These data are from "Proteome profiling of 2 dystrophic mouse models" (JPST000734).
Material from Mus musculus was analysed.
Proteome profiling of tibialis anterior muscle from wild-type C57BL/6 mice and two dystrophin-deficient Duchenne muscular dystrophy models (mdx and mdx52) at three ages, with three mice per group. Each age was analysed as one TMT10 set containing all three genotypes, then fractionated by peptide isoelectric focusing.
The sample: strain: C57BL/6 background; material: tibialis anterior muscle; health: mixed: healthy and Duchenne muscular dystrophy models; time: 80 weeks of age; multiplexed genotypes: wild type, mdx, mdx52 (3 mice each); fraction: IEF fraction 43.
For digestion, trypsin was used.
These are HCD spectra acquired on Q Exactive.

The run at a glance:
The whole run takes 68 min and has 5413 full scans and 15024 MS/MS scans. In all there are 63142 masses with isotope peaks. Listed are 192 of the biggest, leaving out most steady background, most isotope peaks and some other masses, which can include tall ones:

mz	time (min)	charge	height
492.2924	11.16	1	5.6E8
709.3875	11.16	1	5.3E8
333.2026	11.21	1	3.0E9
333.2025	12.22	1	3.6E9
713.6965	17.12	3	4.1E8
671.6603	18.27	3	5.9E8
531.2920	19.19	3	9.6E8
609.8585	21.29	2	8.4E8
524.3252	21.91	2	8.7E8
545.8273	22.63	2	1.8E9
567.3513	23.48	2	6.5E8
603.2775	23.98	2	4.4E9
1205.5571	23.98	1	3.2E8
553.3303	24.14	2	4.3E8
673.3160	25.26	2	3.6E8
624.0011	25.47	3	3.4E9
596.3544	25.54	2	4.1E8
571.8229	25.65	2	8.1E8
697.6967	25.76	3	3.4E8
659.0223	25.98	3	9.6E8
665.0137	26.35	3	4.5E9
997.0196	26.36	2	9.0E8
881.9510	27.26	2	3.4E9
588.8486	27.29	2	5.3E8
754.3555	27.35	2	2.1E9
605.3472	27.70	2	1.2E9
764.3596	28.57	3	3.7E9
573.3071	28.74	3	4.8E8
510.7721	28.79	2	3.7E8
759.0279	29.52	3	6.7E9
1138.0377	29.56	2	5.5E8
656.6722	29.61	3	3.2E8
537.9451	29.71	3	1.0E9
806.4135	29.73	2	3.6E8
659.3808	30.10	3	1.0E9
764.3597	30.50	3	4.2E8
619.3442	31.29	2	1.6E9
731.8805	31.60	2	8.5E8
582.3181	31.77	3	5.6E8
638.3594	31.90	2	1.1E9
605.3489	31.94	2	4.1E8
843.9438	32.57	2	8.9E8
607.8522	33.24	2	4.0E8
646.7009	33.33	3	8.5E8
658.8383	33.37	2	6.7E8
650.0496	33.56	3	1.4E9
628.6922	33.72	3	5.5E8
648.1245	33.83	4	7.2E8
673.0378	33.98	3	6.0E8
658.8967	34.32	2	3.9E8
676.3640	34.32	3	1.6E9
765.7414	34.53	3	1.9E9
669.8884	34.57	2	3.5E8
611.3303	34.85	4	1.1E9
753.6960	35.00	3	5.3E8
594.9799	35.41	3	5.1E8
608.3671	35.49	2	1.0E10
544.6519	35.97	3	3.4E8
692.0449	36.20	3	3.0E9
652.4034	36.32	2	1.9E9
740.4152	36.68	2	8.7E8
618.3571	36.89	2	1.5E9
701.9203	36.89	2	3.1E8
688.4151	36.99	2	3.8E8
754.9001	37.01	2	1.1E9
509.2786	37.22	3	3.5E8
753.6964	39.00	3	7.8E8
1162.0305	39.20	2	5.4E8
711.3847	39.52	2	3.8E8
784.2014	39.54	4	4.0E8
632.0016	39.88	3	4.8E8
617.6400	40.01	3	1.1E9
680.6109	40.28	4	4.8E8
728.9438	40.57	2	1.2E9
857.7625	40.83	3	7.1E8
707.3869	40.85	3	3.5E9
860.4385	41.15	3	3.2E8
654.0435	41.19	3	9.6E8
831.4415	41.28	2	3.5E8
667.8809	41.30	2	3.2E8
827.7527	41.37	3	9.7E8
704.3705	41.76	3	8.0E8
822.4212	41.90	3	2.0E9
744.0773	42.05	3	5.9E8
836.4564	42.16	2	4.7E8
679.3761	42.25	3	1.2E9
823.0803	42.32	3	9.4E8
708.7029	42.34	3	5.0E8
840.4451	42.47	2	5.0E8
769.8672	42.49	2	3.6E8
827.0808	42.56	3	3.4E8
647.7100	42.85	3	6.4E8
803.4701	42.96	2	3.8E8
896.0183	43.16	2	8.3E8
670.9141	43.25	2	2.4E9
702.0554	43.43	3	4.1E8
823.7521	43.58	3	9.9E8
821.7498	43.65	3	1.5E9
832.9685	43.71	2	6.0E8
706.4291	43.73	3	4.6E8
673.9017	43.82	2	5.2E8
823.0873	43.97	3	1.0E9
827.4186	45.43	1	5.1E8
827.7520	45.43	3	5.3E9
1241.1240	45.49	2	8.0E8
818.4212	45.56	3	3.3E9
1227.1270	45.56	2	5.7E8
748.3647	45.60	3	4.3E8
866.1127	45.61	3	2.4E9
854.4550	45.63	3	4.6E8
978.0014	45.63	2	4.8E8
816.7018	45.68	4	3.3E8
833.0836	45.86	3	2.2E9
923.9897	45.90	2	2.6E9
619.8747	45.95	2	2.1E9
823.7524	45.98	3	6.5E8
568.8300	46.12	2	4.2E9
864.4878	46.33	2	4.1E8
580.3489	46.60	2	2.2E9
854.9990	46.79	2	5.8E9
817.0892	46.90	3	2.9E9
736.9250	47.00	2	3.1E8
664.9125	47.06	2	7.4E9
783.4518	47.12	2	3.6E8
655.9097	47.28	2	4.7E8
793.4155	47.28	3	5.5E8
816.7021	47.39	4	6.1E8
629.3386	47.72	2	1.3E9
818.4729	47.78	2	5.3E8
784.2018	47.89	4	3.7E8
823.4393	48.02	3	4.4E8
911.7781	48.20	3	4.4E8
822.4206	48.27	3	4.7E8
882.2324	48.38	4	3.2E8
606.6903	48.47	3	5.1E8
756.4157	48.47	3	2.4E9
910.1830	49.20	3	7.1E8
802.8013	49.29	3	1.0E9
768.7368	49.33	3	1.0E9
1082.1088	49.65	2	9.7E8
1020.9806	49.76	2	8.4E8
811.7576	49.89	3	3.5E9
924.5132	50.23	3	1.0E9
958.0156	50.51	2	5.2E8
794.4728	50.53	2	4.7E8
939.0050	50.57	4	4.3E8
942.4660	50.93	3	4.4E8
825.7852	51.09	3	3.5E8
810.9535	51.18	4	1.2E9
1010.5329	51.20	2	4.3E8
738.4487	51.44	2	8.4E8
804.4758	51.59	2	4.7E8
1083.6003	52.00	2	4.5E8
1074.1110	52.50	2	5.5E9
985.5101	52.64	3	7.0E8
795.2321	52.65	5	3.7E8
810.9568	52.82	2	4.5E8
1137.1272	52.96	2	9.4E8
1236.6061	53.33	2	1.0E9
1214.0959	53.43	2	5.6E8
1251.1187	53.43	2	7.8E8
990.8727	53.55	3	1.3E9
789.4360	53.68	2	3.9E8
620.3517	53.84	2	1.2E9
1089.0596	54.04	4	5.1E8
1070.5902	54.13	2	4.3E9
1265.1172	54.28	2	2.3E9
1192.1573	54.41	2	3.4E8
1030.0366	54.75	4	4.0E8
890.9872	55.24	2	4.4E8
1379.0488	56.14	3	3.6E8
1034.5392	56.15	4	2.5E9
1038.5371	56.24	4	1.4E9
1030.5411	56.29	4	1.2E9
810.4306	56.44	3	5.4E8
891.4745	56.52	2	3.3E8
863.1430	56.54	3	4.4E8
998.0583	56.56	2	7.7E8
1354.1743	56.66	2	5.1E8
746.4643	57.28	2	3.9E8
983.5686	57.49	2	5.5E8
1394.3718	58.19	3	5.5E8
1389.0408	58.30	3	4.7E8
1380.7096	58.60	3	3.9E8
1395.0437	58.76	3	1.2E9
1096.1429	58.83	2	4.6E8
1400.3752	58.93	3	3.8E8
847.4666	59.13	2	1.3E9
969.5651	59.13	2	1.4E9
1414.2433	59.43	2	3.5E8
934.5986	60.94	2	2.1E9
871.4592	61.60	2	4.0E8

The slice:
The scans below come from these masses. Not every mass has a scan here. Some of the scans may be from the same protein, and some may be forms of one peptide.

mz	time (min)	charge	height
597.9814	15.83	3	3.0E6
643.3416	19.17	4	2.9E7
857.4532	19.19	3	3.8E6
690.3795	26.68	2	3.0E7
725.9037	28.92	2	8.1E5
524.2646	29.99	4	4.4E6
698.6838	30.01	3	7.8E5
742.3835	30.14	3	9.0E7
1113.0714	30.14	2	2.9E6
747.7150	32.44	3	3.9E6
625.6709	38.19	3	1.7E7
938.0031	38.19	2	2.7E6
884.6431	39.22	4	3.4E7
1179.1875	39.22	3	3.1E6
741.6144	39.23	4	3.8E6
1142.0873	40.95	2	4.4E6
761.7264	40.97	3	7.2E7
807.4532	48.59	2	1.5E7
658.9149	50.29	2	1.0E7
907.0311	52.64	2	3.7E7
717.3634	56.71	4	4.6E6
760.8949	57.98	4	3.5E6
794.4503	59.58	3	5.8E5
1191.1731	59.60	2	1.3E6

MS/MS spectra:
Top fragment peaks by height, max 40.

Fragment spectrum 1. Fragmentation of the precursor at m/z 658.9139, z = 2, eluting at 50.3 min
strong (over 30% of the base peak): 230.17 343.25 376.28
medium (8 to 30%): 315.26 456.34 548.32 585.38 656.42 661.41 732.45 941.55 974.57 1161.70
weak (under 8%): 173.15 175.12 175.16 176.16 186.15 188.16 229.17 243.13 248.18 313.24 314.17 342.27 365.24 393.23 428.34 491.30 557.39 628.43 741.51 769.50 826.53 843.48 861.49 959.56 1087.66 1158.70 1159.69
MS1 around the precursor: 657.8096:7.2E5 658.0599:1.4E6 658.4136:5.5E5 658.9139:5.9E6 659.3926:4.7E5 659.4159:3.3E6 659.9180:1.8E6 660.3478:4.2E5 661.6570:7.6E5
Peaks accounted for: 376.28: y1+ +K(+229.16), 491.30: y2+ +D, 548.32: y3+ +G, 661.41: y4+ +L, 732.45: y5+ +A, 861.49: y6+ +E, 974.57: y7+ +L, 343.25: b1+ +(+229.16)-I, 456.34: b2+ +L, 585.38: b3+ +E, 656.42: b4+ +A, 769.50: b5+ +L, 826.53: b6+ +G, 941.55: b7+ +D, 843.48: y6-H2O+, 315.26: a1+, 428.34: a2+, 557.39: a3+, 628.43: a4+, 741.51: a5+, 243.13: int(LE), 314.17: int(LEA), 230.17: intact tag
Best candidate: (+229.16)-ILEALGDK(+229.16) 0.99

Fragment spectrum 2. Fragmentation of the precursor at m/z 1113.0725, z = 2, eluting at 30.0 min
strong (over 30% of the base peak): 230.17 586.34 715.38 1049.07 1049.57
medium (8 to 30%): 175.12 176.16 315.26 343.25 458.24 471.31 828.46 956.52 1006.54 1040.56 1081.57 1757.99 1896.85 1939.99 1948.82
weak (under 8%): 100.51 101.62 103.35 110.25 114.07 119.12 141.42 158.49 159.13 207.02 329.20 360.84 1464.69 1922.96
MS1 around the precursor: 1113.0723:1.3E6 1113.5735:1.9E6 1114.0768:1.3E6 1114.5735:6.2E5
Peaks accounted for: 175.12: y1+ +R, 343.25: b1+ +(+229.16)-L, 471.31: b2+ +Q, 586.34: b3+ +D, 715.38: b4+ +E, 828.46: b5+ +I, 956.52: b6+ +Q, 329.20: y3-CH4SO+, 458.24: y4-CH4SO+, 315.26: a1+, 230.17: intact tag
Best candidate: (+229.16)-LQDEIQNM(+15.99)K(+229.16)EEM(+15.99)AR 0.99

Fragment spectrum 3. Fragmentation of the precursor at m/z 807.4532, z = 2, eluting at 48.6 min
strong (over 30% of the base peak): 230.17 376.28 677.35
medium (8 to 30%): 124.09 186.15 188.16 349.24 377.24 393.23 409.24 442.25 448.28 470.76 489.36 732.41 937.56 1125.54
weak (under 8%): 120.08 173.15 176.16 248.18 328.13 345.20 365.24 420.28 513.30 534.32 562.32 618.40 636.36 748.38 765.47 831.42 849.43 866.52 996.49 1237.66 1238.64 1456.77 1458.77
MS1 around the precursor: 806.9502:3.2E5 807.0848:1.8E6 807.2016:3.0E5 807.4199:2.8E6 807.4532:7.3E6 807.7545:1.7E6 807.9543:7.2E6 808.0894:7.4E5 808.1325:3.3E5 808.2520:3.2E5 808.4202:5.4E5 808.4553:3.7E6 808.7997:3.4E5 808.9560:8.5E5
Peaks accounted for: 376.28: y1+ +K(+229.16), 618.40: y3+ +IE, 765.47: y4+ +F, 345.20: b1+ +(+229.16)-D, 442.25: b2+ +P, 849.43: b5+ +LMY, 996.49: b6+ +F, 1238.64: b8+ +IE, 831.42: b5-H2O+, 120.08: imm F, 230.17: intact tag
Best candidate: (+229.16)-DPLMYFIEK(+229.16) 0.60; alternatively (+229.16)-DPLMYFEIK(+229.16) 0.35

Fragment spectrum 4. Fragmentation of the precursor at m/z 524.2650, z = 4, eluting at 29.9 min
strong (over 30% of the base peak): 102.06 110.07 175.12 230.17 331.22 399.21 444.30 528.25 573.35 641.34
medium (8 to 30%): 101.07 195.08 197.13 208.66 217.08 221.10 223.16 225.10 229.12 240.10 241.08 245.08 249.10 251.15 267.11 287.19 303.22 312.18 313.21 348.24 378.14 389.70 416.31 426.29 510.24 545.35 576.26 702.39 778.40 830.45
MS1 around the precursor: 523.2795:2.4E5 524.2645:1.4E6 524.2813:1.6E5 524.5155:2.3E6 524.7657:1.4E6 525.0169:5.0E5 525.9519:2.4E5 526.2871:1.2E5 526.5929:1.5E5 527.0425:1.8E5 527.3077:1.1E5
Peaks accounted for: 175.12: y1+ +R, 312.18: y2+ +H, 399.21: y3+ +S, 528.25: y4+ +E, 641.34: y5+ +L, 778.40: y6+ +H, 389.70: y6++, 576.26: y9++ +DEE, 331.22: b1+ +(+229.16)-T, 444.30: b2+ +I, 573.35: b3+ +E, 702.39: b4+ +E, 830.45: b5+ +Q, 510.24: y4-H2O+, 426.29: b2-H2O+, 303.22: a1+, 416.31: a2+, 545.35: a3+, 217.08: int(ES), 223.16: int(HL-CO), 225.10: int(SH), 229.12: int(LD), 245.08: int(DE), 249.10: int(EH-H2O), 251.15: int(HL), 267.11: int(EH), 101.07: imm Q, 102.06: imm E, 110.07: imm H, 230.17: intact tag
Best candidate: (+229.16)-TIEEQLDEEHLESHR 0.99

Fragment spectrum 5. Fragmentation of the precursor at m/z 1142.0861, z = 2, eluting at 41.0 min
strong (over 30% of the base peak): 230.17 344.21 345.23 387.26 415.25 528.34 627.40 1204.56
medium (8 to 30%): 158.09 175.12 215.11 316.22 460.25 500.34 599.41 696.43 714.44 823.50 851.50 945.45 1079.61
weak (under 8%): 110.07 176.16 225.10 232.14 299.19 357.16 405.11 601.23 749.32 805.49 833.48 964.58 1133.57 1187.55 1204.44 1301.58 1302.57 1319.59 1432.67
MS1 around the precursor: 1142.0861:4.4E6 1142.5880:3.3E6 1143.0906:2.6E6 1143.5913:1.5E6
Peaks accounted for: 175.12: y1+ +R, 232.14: y2+ +G, 345.23: y3+ +I, 460.25: y4+ +D, 749.32: y6+ +C(+57.02)E, 945.45: y8+ +PV, 1204.56: y11+ +GTT, 1319.59: y12+ +D, 1432.67: y13+ +L, 344.21: b1+ +(+229.16)-N, 415.25: b2+ +A, 528.34: b3+ +L, 627.40: b4+ +V, 714.44: b5+ +S, 851.50: b6+ +H, 964.58: b7+ +L, 1079.61: b8+ +D, 158.09: y1-NH3+, 215.11: y2-NH3+, 1187.55: y11-NH3+, 1301.58: y12-H2O+, 1302.57: y12-NH3+, 696.43: b5-H2O+, 833.48: b6-H2O+, 316.22: a1+, 387.26: a2+, 500.34: a3+, 599.41: a4+, 823.50: a6+, 1133.57: parent-NH3++, 225.10: int(SH), 357.16: int(PVC(+57.02)), 405.11: int(C(+57.02)ED), 601.23: int(PVC(+57.02)ED), 110.07: imm H, 230.17: intact tag
Best candidate: (+229.16)-NALVSHLDGTTPVC(+57.02)EDIGR 0.99

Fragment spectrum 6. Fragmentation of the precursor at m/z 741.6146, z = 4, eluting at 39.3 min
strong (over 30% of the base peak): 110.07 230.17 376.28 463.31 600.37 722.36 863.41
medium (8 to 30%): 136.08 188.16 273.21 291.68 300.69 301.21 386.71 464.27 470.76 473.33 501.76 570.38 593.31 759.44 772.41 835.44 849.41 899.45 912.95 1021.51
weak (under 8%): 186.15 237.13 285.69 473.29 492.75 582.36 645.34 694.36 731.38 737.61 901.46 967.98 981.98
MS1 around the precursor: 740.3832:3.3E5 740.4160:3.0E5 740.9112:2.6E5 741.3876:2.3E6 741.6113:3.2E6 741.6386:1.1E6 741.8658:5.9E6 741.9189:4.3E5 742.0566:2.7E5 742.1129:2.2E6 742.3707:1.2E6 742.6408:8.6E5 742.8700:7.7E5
Peaks accounted for: 376.28: y1+ +K(+229.16), 463.31: y2+ +S, 600.37: y3+ +H, 300.69: y3++, 772.41: y5+ +GD, 386.71: y5++, 901.46: y6+ +E, 501.76: y7++ +T, 301.21: b1+ +(+229.16)-A, 464.27: b2+ +Y, 593.31: b3+ +E, 722.36: b4+ +E, 835.44: b5+ +I, 1021.51: b7+ +AD, 863.41: b12++, 912.95: b13++ +V, 582.36: y3-H2O+, 291.68: y3-H2O++, 492.75: y7-H2O++, 273.21: a1+, 694.36: a4+, 237.13: int(VH), 110.07: imm H, 136.08: imm Y, 230.17: intact tag
Best candidate: (+229.16)-AYEEIADEERFE(+14.02)VHTEGDHSK(+229.16) 0.30; alternatively (+229.16)-AYEEIADEE(+14.02)RFEVHTEGDHSK(+229.16) 0.30; alternatively (+229.16)-AYEEIADE(+14.02)ERFEVHTEGDHSK(+229.16) 0.30; alternatively another sequence or form 0.10

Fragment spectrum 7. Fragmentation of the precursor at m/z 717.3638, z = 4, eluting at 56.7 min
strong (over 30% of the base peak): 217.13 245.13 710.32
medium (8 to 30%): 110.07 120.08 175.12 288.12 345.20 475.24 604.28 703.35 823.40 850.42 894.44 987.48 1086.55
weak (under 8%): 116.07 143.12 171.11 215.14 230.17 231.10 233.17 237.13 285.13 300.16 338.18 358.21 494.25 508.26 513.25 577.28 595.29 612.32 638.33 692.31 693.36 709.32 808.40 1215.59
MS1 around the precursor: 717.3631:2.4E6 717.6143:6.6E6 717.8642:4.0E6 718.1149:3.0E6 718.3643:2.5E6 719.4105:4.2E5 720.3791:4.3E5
Peaks accounted for: 175.12: y1+ +R, 338.18: y2+ +Y, 475.24: y3+ +H, 604.28: y4+ +E, 703.35: y5+ +V, 850.42: y6+ +F, 987.48: y7+ +H, 494.25: y7++, 1086.55: y8+ +V, 1215.59: y9+ +E, 693.36: y11++ +GL, 808.40: y13++ +TE, 345.20: b1+ +(+229.16)-D, 508.26: b2+ +Y, 595.29: b3+ +S, 710.32: b4+ +D, 823.40: b5+ +L, 894.44: b6+ +A, 577.28: b3-H2O+, 692.31: b4-H2O+, 143.12: int(GL-CO), 171.11: int(GL), 215.14: int(IT), 217.13: int(PF-CO), 231.10: int(TE), 237.13: int(VH), 245.13: int(PF), 285.13: int(HF), 288.12: int(TEG), 300.16: int(DLA), 358.21: int(PFI), 513.25: int(EVHF), 110.07: imm H, 120.08: imm F, 230.17: intact tag
Best candidate: (+229.16)-DYSDLAPFITEGLEVHFVEHYR 0.99

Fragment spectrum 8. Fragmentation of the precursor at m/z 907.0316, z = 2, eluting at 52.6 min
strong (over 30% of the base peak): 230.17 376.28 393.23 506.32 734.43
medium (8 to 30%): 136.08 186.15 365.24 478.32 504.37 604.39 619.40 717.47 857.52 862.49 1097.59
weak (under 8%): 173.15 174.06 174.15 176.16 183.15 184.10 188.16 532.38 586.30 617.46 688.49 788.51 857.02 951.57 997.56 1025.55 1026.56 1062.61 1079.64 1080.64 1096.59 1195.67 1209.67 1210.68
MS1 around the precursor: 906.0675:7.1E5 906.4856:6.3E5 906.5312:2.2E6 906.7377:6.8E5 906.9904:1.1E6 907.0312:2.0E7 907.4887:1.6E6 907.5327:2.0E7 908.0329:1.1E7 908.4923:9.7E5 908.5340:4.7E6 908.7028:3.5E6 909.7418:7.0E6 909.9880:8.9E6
Peaks accounted for: 376.28: y1+ +K(+229.16), 604.39: y2+ +K(+100.02), 717.47: y3+ +L, 788.51: y4+ +A, 951.57: y5+ +Y, 1079.64: y6+ +Q, 393.23: b1+ +(+229.16)-Y, 506.32: b2+ +L, 619.40: b3+ +L, 734.43: b4+ +D, 862.49: b5+ +Q, 1025.55: b6+ +Y, 1096.59: b7+ +A, 1209.67: b8+ +L, 1062.61: y6-NH3+, 365.24: a1+, 478.32: a2+, 997.56: a6+, 136.08: imm Y, 230.17: intact tag, 1026.56: b6+ isotope, 1080.64: y6+ isotope, 1097.59: b7+ isotope, 1210.68: b8+ isotope
Best candidate: (+229.16)-YLLDQYALK(+100.02)K(+229.16) 0.90

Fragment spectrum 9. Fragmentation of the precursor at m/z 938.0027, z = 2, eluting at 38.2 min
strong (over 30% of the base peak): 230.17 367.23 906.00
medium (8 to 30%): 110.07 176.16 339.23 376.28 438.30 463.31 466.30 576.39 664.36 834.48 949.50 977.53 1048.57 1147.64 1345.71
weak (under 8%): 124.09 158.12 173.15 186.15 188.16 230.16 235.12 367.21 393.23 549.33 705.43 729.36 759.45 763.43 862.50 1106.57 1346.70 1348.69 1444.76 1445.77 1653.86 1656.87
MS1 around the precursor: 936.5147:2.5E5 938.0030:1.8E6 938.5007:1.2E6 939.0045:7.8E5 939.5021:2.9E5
Peaks accounted for: 376.28: y1+ +K(+229.16), 463.31: y2+ +S, 576.39: y3+ +L, 705.43: y4+ +E, 834.48: y5+ +E, 949.50: y6+ +D, 1048.57: y7+ +V, 1147.64: y8+ +V, 367.23: b1+ +(+229.16)-H, 466.30: b2+ +V, 1345.71: y10-CH4SO+, 549.33: b3-CH4SO+, 664.36: b4-CH4SO+, 763.43: b5-CH4SO+, 862.50: b6-CH4SO+, 977.53: b7-CH4SO+, 1106.57: b8-CH4SO+, 1348.69: b10-CH4SO+, 339.23: a1+, 438.30: a2+, 906.00: parent-CH4SO++, 110.07: imm H, 230.17: intact tag
Best candidate: (+229.16)-HVM(+15.99)DVVDEELSK(+229.16) 0.99

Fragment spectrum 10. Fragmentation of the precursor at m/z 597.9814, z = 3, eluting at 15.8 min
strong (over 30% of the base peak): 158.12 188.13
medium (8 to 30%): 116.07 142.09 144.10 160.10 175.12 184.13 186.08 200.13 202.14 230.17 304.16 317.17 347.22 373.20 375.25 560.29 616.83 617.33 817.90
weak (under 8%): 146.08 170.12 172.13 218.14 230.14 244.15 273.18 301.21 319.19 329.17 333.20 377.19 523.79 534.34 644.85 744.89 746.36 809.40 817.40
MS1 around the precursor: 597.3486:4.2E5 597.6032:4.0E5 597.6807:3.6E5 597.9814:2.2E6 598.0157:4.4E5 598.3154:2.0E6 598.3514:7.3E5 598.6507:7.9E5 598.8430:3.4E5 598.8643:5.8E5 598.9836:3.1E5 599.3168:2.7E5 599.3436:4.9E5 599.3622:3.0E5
Peaks accounted for: 175.12: y1+ +R, 304.16: y2+ +E, 523.79: y7++, 616.83: y9++ +GE, 301.21: b1+ +(+229.16)-A, 560.29: b4+ +GSD, 746.36: b6+ +GE, 644.85: b9++ +ANK(+229.16), 744.89: b11++ +AE, 230.17: intact tag, 617.33: y9++ isotope
Best candidate: (+229.16)-AGSDGEANK(+229.16)AEER 0.99

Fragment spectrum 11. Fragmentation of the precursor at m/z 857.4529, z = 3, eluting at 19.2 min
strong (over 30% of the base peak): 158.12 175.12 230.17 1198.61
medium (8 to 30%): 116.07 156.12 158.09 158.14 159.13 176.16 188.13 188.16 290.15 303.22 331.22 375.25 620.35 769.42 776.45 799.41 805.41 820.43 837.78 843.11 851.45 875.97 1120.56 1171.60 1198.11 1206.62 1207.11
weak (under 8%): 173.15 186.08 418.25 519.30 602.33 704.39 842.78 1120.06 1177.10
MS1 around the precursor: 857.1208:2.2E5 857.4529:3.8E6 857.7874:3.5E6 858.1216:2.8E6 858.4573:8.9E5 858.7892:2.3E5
Peaks accounted for: 175.12: y1+ +R, 290.15: y2+ +D, 776.45: y4+ +K(+229.16)E, 875.97: y10++, 1120.56: y15++, 331.22: b1+ +(+229.16)-T, 418.25: b2+ +S, 519.30: b3+ +T, 620.35: b4+ +T, 820.43: b6+ +AE, 704.39: b9++ +K(+229.16)TE, 1198.61: b15++, 158.09: y1-NH3+, 602.33: b4-H2O+, 303.22: a1+, 851.45: parent-H2O+++, 230.17: intact tag
Best candidate: (+229.16)-TSTTAEK(+229.16)TEEEEK(+229.16)EDR 0.99

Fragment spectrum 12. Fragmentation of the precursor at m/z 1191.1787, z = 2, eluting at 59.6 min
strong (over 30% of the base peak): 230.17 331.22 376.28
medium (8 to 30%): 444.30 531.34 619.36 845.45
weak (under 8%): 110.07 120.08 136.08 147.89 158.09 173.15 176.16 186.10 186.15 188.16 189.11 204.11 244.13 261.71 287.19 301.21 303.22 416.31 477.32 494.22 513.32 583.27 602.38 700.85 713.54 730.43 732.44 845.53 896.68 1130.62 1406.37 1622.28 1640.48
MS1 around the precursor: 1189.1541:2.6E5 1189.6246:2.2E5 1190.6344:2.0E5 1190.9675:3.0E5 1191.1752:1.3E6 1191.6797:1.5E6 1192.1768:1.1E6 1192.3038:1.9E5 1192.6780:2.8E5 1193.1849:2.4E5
Peaks accounted for: 376.28: y1+ +K(+229.16), 619.36: y3+ +NE, 732.44: y4+ +L, 845.53: y5+ +L, 331.22: b1+ +(+229.16)-T, 444.30: b2+ +I, 531.34: b3+ +S, 602.38: b4+ +A, 730.43: b5+ +Q, 845.45: b6+ +D, 1130.62: b9+ +TLA, 513.32: b3-H2O+, 303.22: a1+, 416.31: a2+, 244.13: int(ATA), 136.08: imm Y, 230.17: intact tag
Best candidate: (+229.16)-TISAQDTLAYATALLNEK(+229.16) 0.99

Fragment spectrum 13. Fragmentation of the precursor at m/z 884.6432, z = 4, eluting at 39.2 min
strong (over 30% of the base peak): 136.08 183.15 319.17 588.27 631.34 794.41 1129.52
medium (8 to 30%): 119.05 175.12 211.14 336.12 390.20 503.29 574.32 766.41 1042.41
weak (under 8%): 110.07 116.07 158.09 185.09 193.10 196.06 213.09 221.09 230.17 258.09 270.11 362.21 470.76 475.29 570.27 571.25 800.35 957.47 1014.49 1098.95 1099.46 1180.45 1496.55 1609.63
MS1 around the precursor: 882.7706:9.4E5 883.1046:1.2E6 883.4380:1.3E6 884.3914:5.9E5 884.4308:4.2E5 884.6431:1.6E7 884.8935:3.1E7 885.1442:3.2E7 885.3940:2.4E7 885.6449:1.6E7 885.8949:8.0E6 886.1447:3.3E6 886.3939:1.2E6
Peaks accounted for: 175.12: y1+ +R, 319.17: y3+ +SG, 588.27: y6+ +GPD, 800.35: y8+ +PD, 1042.41: y19++, 1098.95: y20++ +I, 390.20: b1+ +(+229.16)-C(+57.02), 503.29: b2+ +L, 574.32: b3+ +A, 631.34: b4+ +G, 794.41: b5+ +Y, 957.47: b6+ +Y, 1014.49: b7+ +G, 1129.52: b8+ +D, 158.09: y1-NH3+, 570.27: y6-H2O+, 571.25: y6-NH3+, 362.21: a1+, 475.29: a2+, 766.41: a5+, 183.15: int(PI-CO), 185.09: int(DP-CO), 193.10: int(GY-CO), 211.14: int(PI), 213.09: int(DP), 221.09: int(GY), 258.09: int(PC(+57.02)), 270.11: int(GDP), 336.12: int(YGD), 110.07: imm H, 136.08: imm Y, 230.17: intact tag, 1099.46: y20++ isotope
Best candidate: (+229.16)-C(+57.02)LAGYYGDPIIGSGDHC(+57.02)RPC(+57.02)PC(+57.02)PDGPDSGR 0.90

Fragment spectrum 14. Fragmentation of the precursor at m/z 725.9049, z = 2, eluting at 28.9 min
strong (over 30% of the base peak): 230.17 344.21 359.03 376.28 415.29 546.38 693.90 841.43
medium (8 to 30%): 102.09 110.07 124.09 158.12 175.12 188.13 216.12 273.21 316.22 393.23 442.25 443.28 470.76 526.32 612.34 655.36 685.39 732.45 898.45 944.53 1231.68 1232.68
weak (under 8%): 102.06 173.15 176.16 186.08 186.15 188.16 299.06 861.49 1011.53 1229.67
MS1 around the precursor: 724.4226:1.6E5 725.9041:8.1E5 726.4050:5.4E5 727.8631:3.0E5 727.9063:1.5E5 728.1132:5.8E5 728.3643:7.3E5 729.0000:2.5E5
Peaks accounted for: 376.28: y1+ +K(+229.16), 546.38: y3+ +GI, 732.45: y5+ +AD, 861.49: y6+ +E, 344.21: b1+ +(+229.16)-N, 443.28: b2+ +V, 944.53: y7-CH4SO+, 526.32: b3-CH4SO+, 655.36: b4-CH4SO+, 841.43: b6-CH4SO+, 898.45: b7-CH4SO+, 1011.53: b8-CH4SO+, 316.22: a1+, 415.29: a2+, 693.90: parent-CH4SO++, 102.06: imm E, 230.17: intact tag
Best candidate: (+229.16)-NVM(+15.99)EADGIK(+229.16) 0.99

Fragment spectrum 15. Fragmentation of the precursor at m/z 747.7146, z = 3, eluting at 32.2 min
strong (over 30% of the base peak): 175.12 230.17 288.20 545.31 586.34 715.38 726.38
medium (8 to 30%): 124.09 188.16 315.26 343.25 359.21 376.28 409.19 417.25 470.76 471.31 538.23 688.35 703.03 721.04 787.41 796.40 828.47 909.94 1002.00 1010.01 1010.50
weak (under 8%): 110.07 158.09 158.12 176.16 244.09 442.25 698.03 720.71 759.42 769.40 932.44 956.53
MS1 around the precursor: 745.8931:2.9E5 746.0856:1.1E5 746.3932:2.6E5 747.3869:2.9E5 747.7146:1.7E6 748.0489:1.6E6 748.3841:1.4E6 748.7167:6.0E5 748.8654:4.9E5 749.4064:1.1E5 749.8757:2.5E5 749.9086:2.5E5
Compared with scan 2, this peptide measures about 15.99 Da heavier. The peaks in common include scan 2's b1+, b2+, b3+, b4+, b5+, b6+ and y1+.
Peaks accounted for: 175.12: y1+ +R, 409.19: y3+ +M(+31.99)A, 538.23: y4+ +E, 343.25: b1+ +(+229.16)-L, 471.31: b2+ +Q, 586.34: b3+ +D, 715.38: b4+ +E, 828.47: b5+ +I, 956.53: b6+ +Q, 158.09: y1-NH3+, 315.26: a1+, 726.38: parent-CH4SO+++, 230.17: intact tag
Best candidate: (+229.16)-LQDEIQNM(+15.99)K(+229.16)EEM(+31.99)AR 0.85; alternatively another sequence or form 0.15

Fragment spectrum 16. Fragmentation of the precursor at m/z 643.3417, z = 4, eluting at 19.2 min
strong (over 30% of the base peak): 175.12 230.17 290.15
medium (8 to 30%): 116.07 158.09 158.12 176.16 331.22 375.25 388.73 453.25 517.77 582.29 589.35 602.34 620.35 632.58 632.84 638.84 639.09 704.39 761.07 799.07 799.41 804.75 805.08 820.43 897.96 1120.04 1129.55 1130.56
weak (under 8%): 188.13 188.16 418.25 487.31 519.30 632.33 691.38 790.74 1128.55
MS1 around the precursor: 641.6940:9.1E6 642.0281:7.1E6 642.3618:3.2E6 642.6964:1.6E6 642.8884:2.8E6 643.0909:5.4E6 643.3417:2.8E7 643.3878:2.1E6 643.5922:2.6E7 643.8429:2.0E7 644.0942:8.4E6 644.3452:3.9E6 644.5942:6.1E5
Same neutral mass as scan 11, in a different charge state and at about the same time. Recurring here: scan 11's b1+, b2+, b3+, b4+, b6+, b9++, y1+ and y2+.
Peaks accounted for: 175.12: y1+ +R, 290.15: y2+ +D, 388.73: y4++ +K(+229.16)E, 453.25: y5++ +E, 517.77: y6++ +E, 582.29: y7++ +E, 331.22: b1+ +(+229.16)-T, 418.25: b2+ +S, 519.30: b3+ +T, 620.35: b4+ +T, 691.38: b5+ +A, 820.43: b6+ +E, 589.35: b7++ +K(+229.16), 704.39: b9++ +TE, 897.96: b12++ +EEE, 761.07: b14+++ +K(+229.16)E, 799.41: b15+++ +D, 158.09: y1-NH3+, 602.34: b4-H2O+, 638.84: parent-H2O++++, 639.09: parent-NH3++++, 487.31: int(EK(+229.16)), 230.17: intact tag
Best candidate: (+229.16)-TSTTAEK(+229.16)TEEEEK(+229.16)EDR 0.99

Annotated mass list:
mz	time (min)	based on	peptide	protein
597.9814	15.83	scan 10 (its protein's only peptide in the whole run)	(+229.16)-AGSDGEANK(+229.16)AEER	Alpk3 (rests on one peptide)
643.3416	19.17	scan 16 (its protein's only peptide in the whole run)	(+229.16)-TSTTAEK(+229.16)TEEEEK(+229.16)EDR	Ddx19a (rests on one peptide)
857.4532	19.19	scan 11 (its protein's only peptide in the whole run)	(+229.16)-TSTTAEK(+229.16)TEEEEK(+229.16)EDR	Ddx19a (rests on one peptide)
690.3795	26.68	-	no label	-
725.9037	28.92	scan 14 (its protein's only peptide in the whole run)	(+229.16)-NVM(+15.99)EADGIK(+229.16)	Dgke (rests on one peptide)
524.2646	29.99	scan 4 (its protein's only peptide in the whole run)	(+229.16)-TIEEQLDEEHLESHR	Pakap (rests on one peptide)
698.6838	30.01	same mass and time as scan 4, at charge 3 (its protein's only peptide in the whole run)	(+229.16)-TIEEQLDEEHLESHR	Pakap (rests on one peptide)
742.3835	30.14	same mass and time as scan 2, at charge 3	(+229.16)-LQDEIQNM(+15.99)K(+229.16)EEM(+15.99)AR	Vim
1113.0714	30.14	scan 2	(+229.16)-LQDEIQNM(+15.99)K(+229.16)EEM(+15.99)AR	Vim
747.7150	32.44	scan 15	(+229.16)-LQDEIQNM(+15.99)K(+229.16)EEM(+31.99)AR	Vim
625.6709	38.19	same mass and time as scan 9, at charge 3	(+229.16)-HVM(+15.99)DVVDEELSK(+229.16)	Lonp1
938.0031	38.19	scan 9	(+229.16)-HVM(+15.99)DVVDEELSK(+229.16)	Lonp1
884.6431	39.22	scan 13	(+229.16)-C(+57.02)LAGYYGDPIIGSGDHC(+57.02)RPC(+57.02)PC(+57.02)PDGPDSGR	Lamb1
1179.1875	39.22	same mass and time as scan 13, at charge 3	(+229.16)-C(+57.02)LAGYYGDPIIGSGDHC(+57.02)RPC(+57.02)PC(+57.02)PDGPDSGR	Lamb1
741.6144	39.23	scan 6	(+229.16)-AYEEIADEERFE(+14.02)VHTEGDHSK(+229.16) (site uncertain)	Myom2
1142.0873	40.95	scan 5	(+229.16)-NALVSHLDGTTPVC(+57.02)EDIGR	Uqcrc1
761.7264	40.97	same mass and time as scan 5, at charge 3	(+229.16)-NALVSHLDGTTPVC(+57.02)EDIGR	Uqcrc1
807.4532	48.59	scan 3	(+229.16)-DPLMYFIEK(+229.16) (uncertain)	Myom2, if the peptide is right
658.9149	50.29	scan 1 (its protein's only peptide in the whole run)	(+229.16)-ILEALGDK(+229.16)	Sorbs2 (rests on one peptide)
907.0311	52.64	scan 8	(+229.16)-YLLDQYALK(+100.02)K(+229.16)	Myom2
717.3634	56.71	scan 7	(+229.16)-DYSDLAPFITEGLEVHFVEHYR	Lonp1
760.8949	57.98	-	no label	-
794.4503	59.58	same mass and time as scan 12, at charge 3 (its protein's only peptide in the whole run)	(+229.16)-TISAQDTLAYATALLNEK(+229.16)	Usp24 (rests on one peptide)
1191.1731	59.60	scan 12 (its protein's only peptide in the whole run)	(+229.16)-TISAQDTLAYATALLNEK(+229.16)	Usp24 (rests on one peptide)

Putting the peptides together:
- Scans 6 and 8: 2 peptides of Myomesin 2 (Myom2, Q14BI5). These scans cover residues 27-36 and 946-966 of its 1463 residues. Scan 3 may belong here too.
- Scans 7 and 9: 2 peptides of Lon protease homolog, mitochondrial (Lonp1, Q8CGK3). These scans cover residues 422-433 and 908-929 of its 949 residues.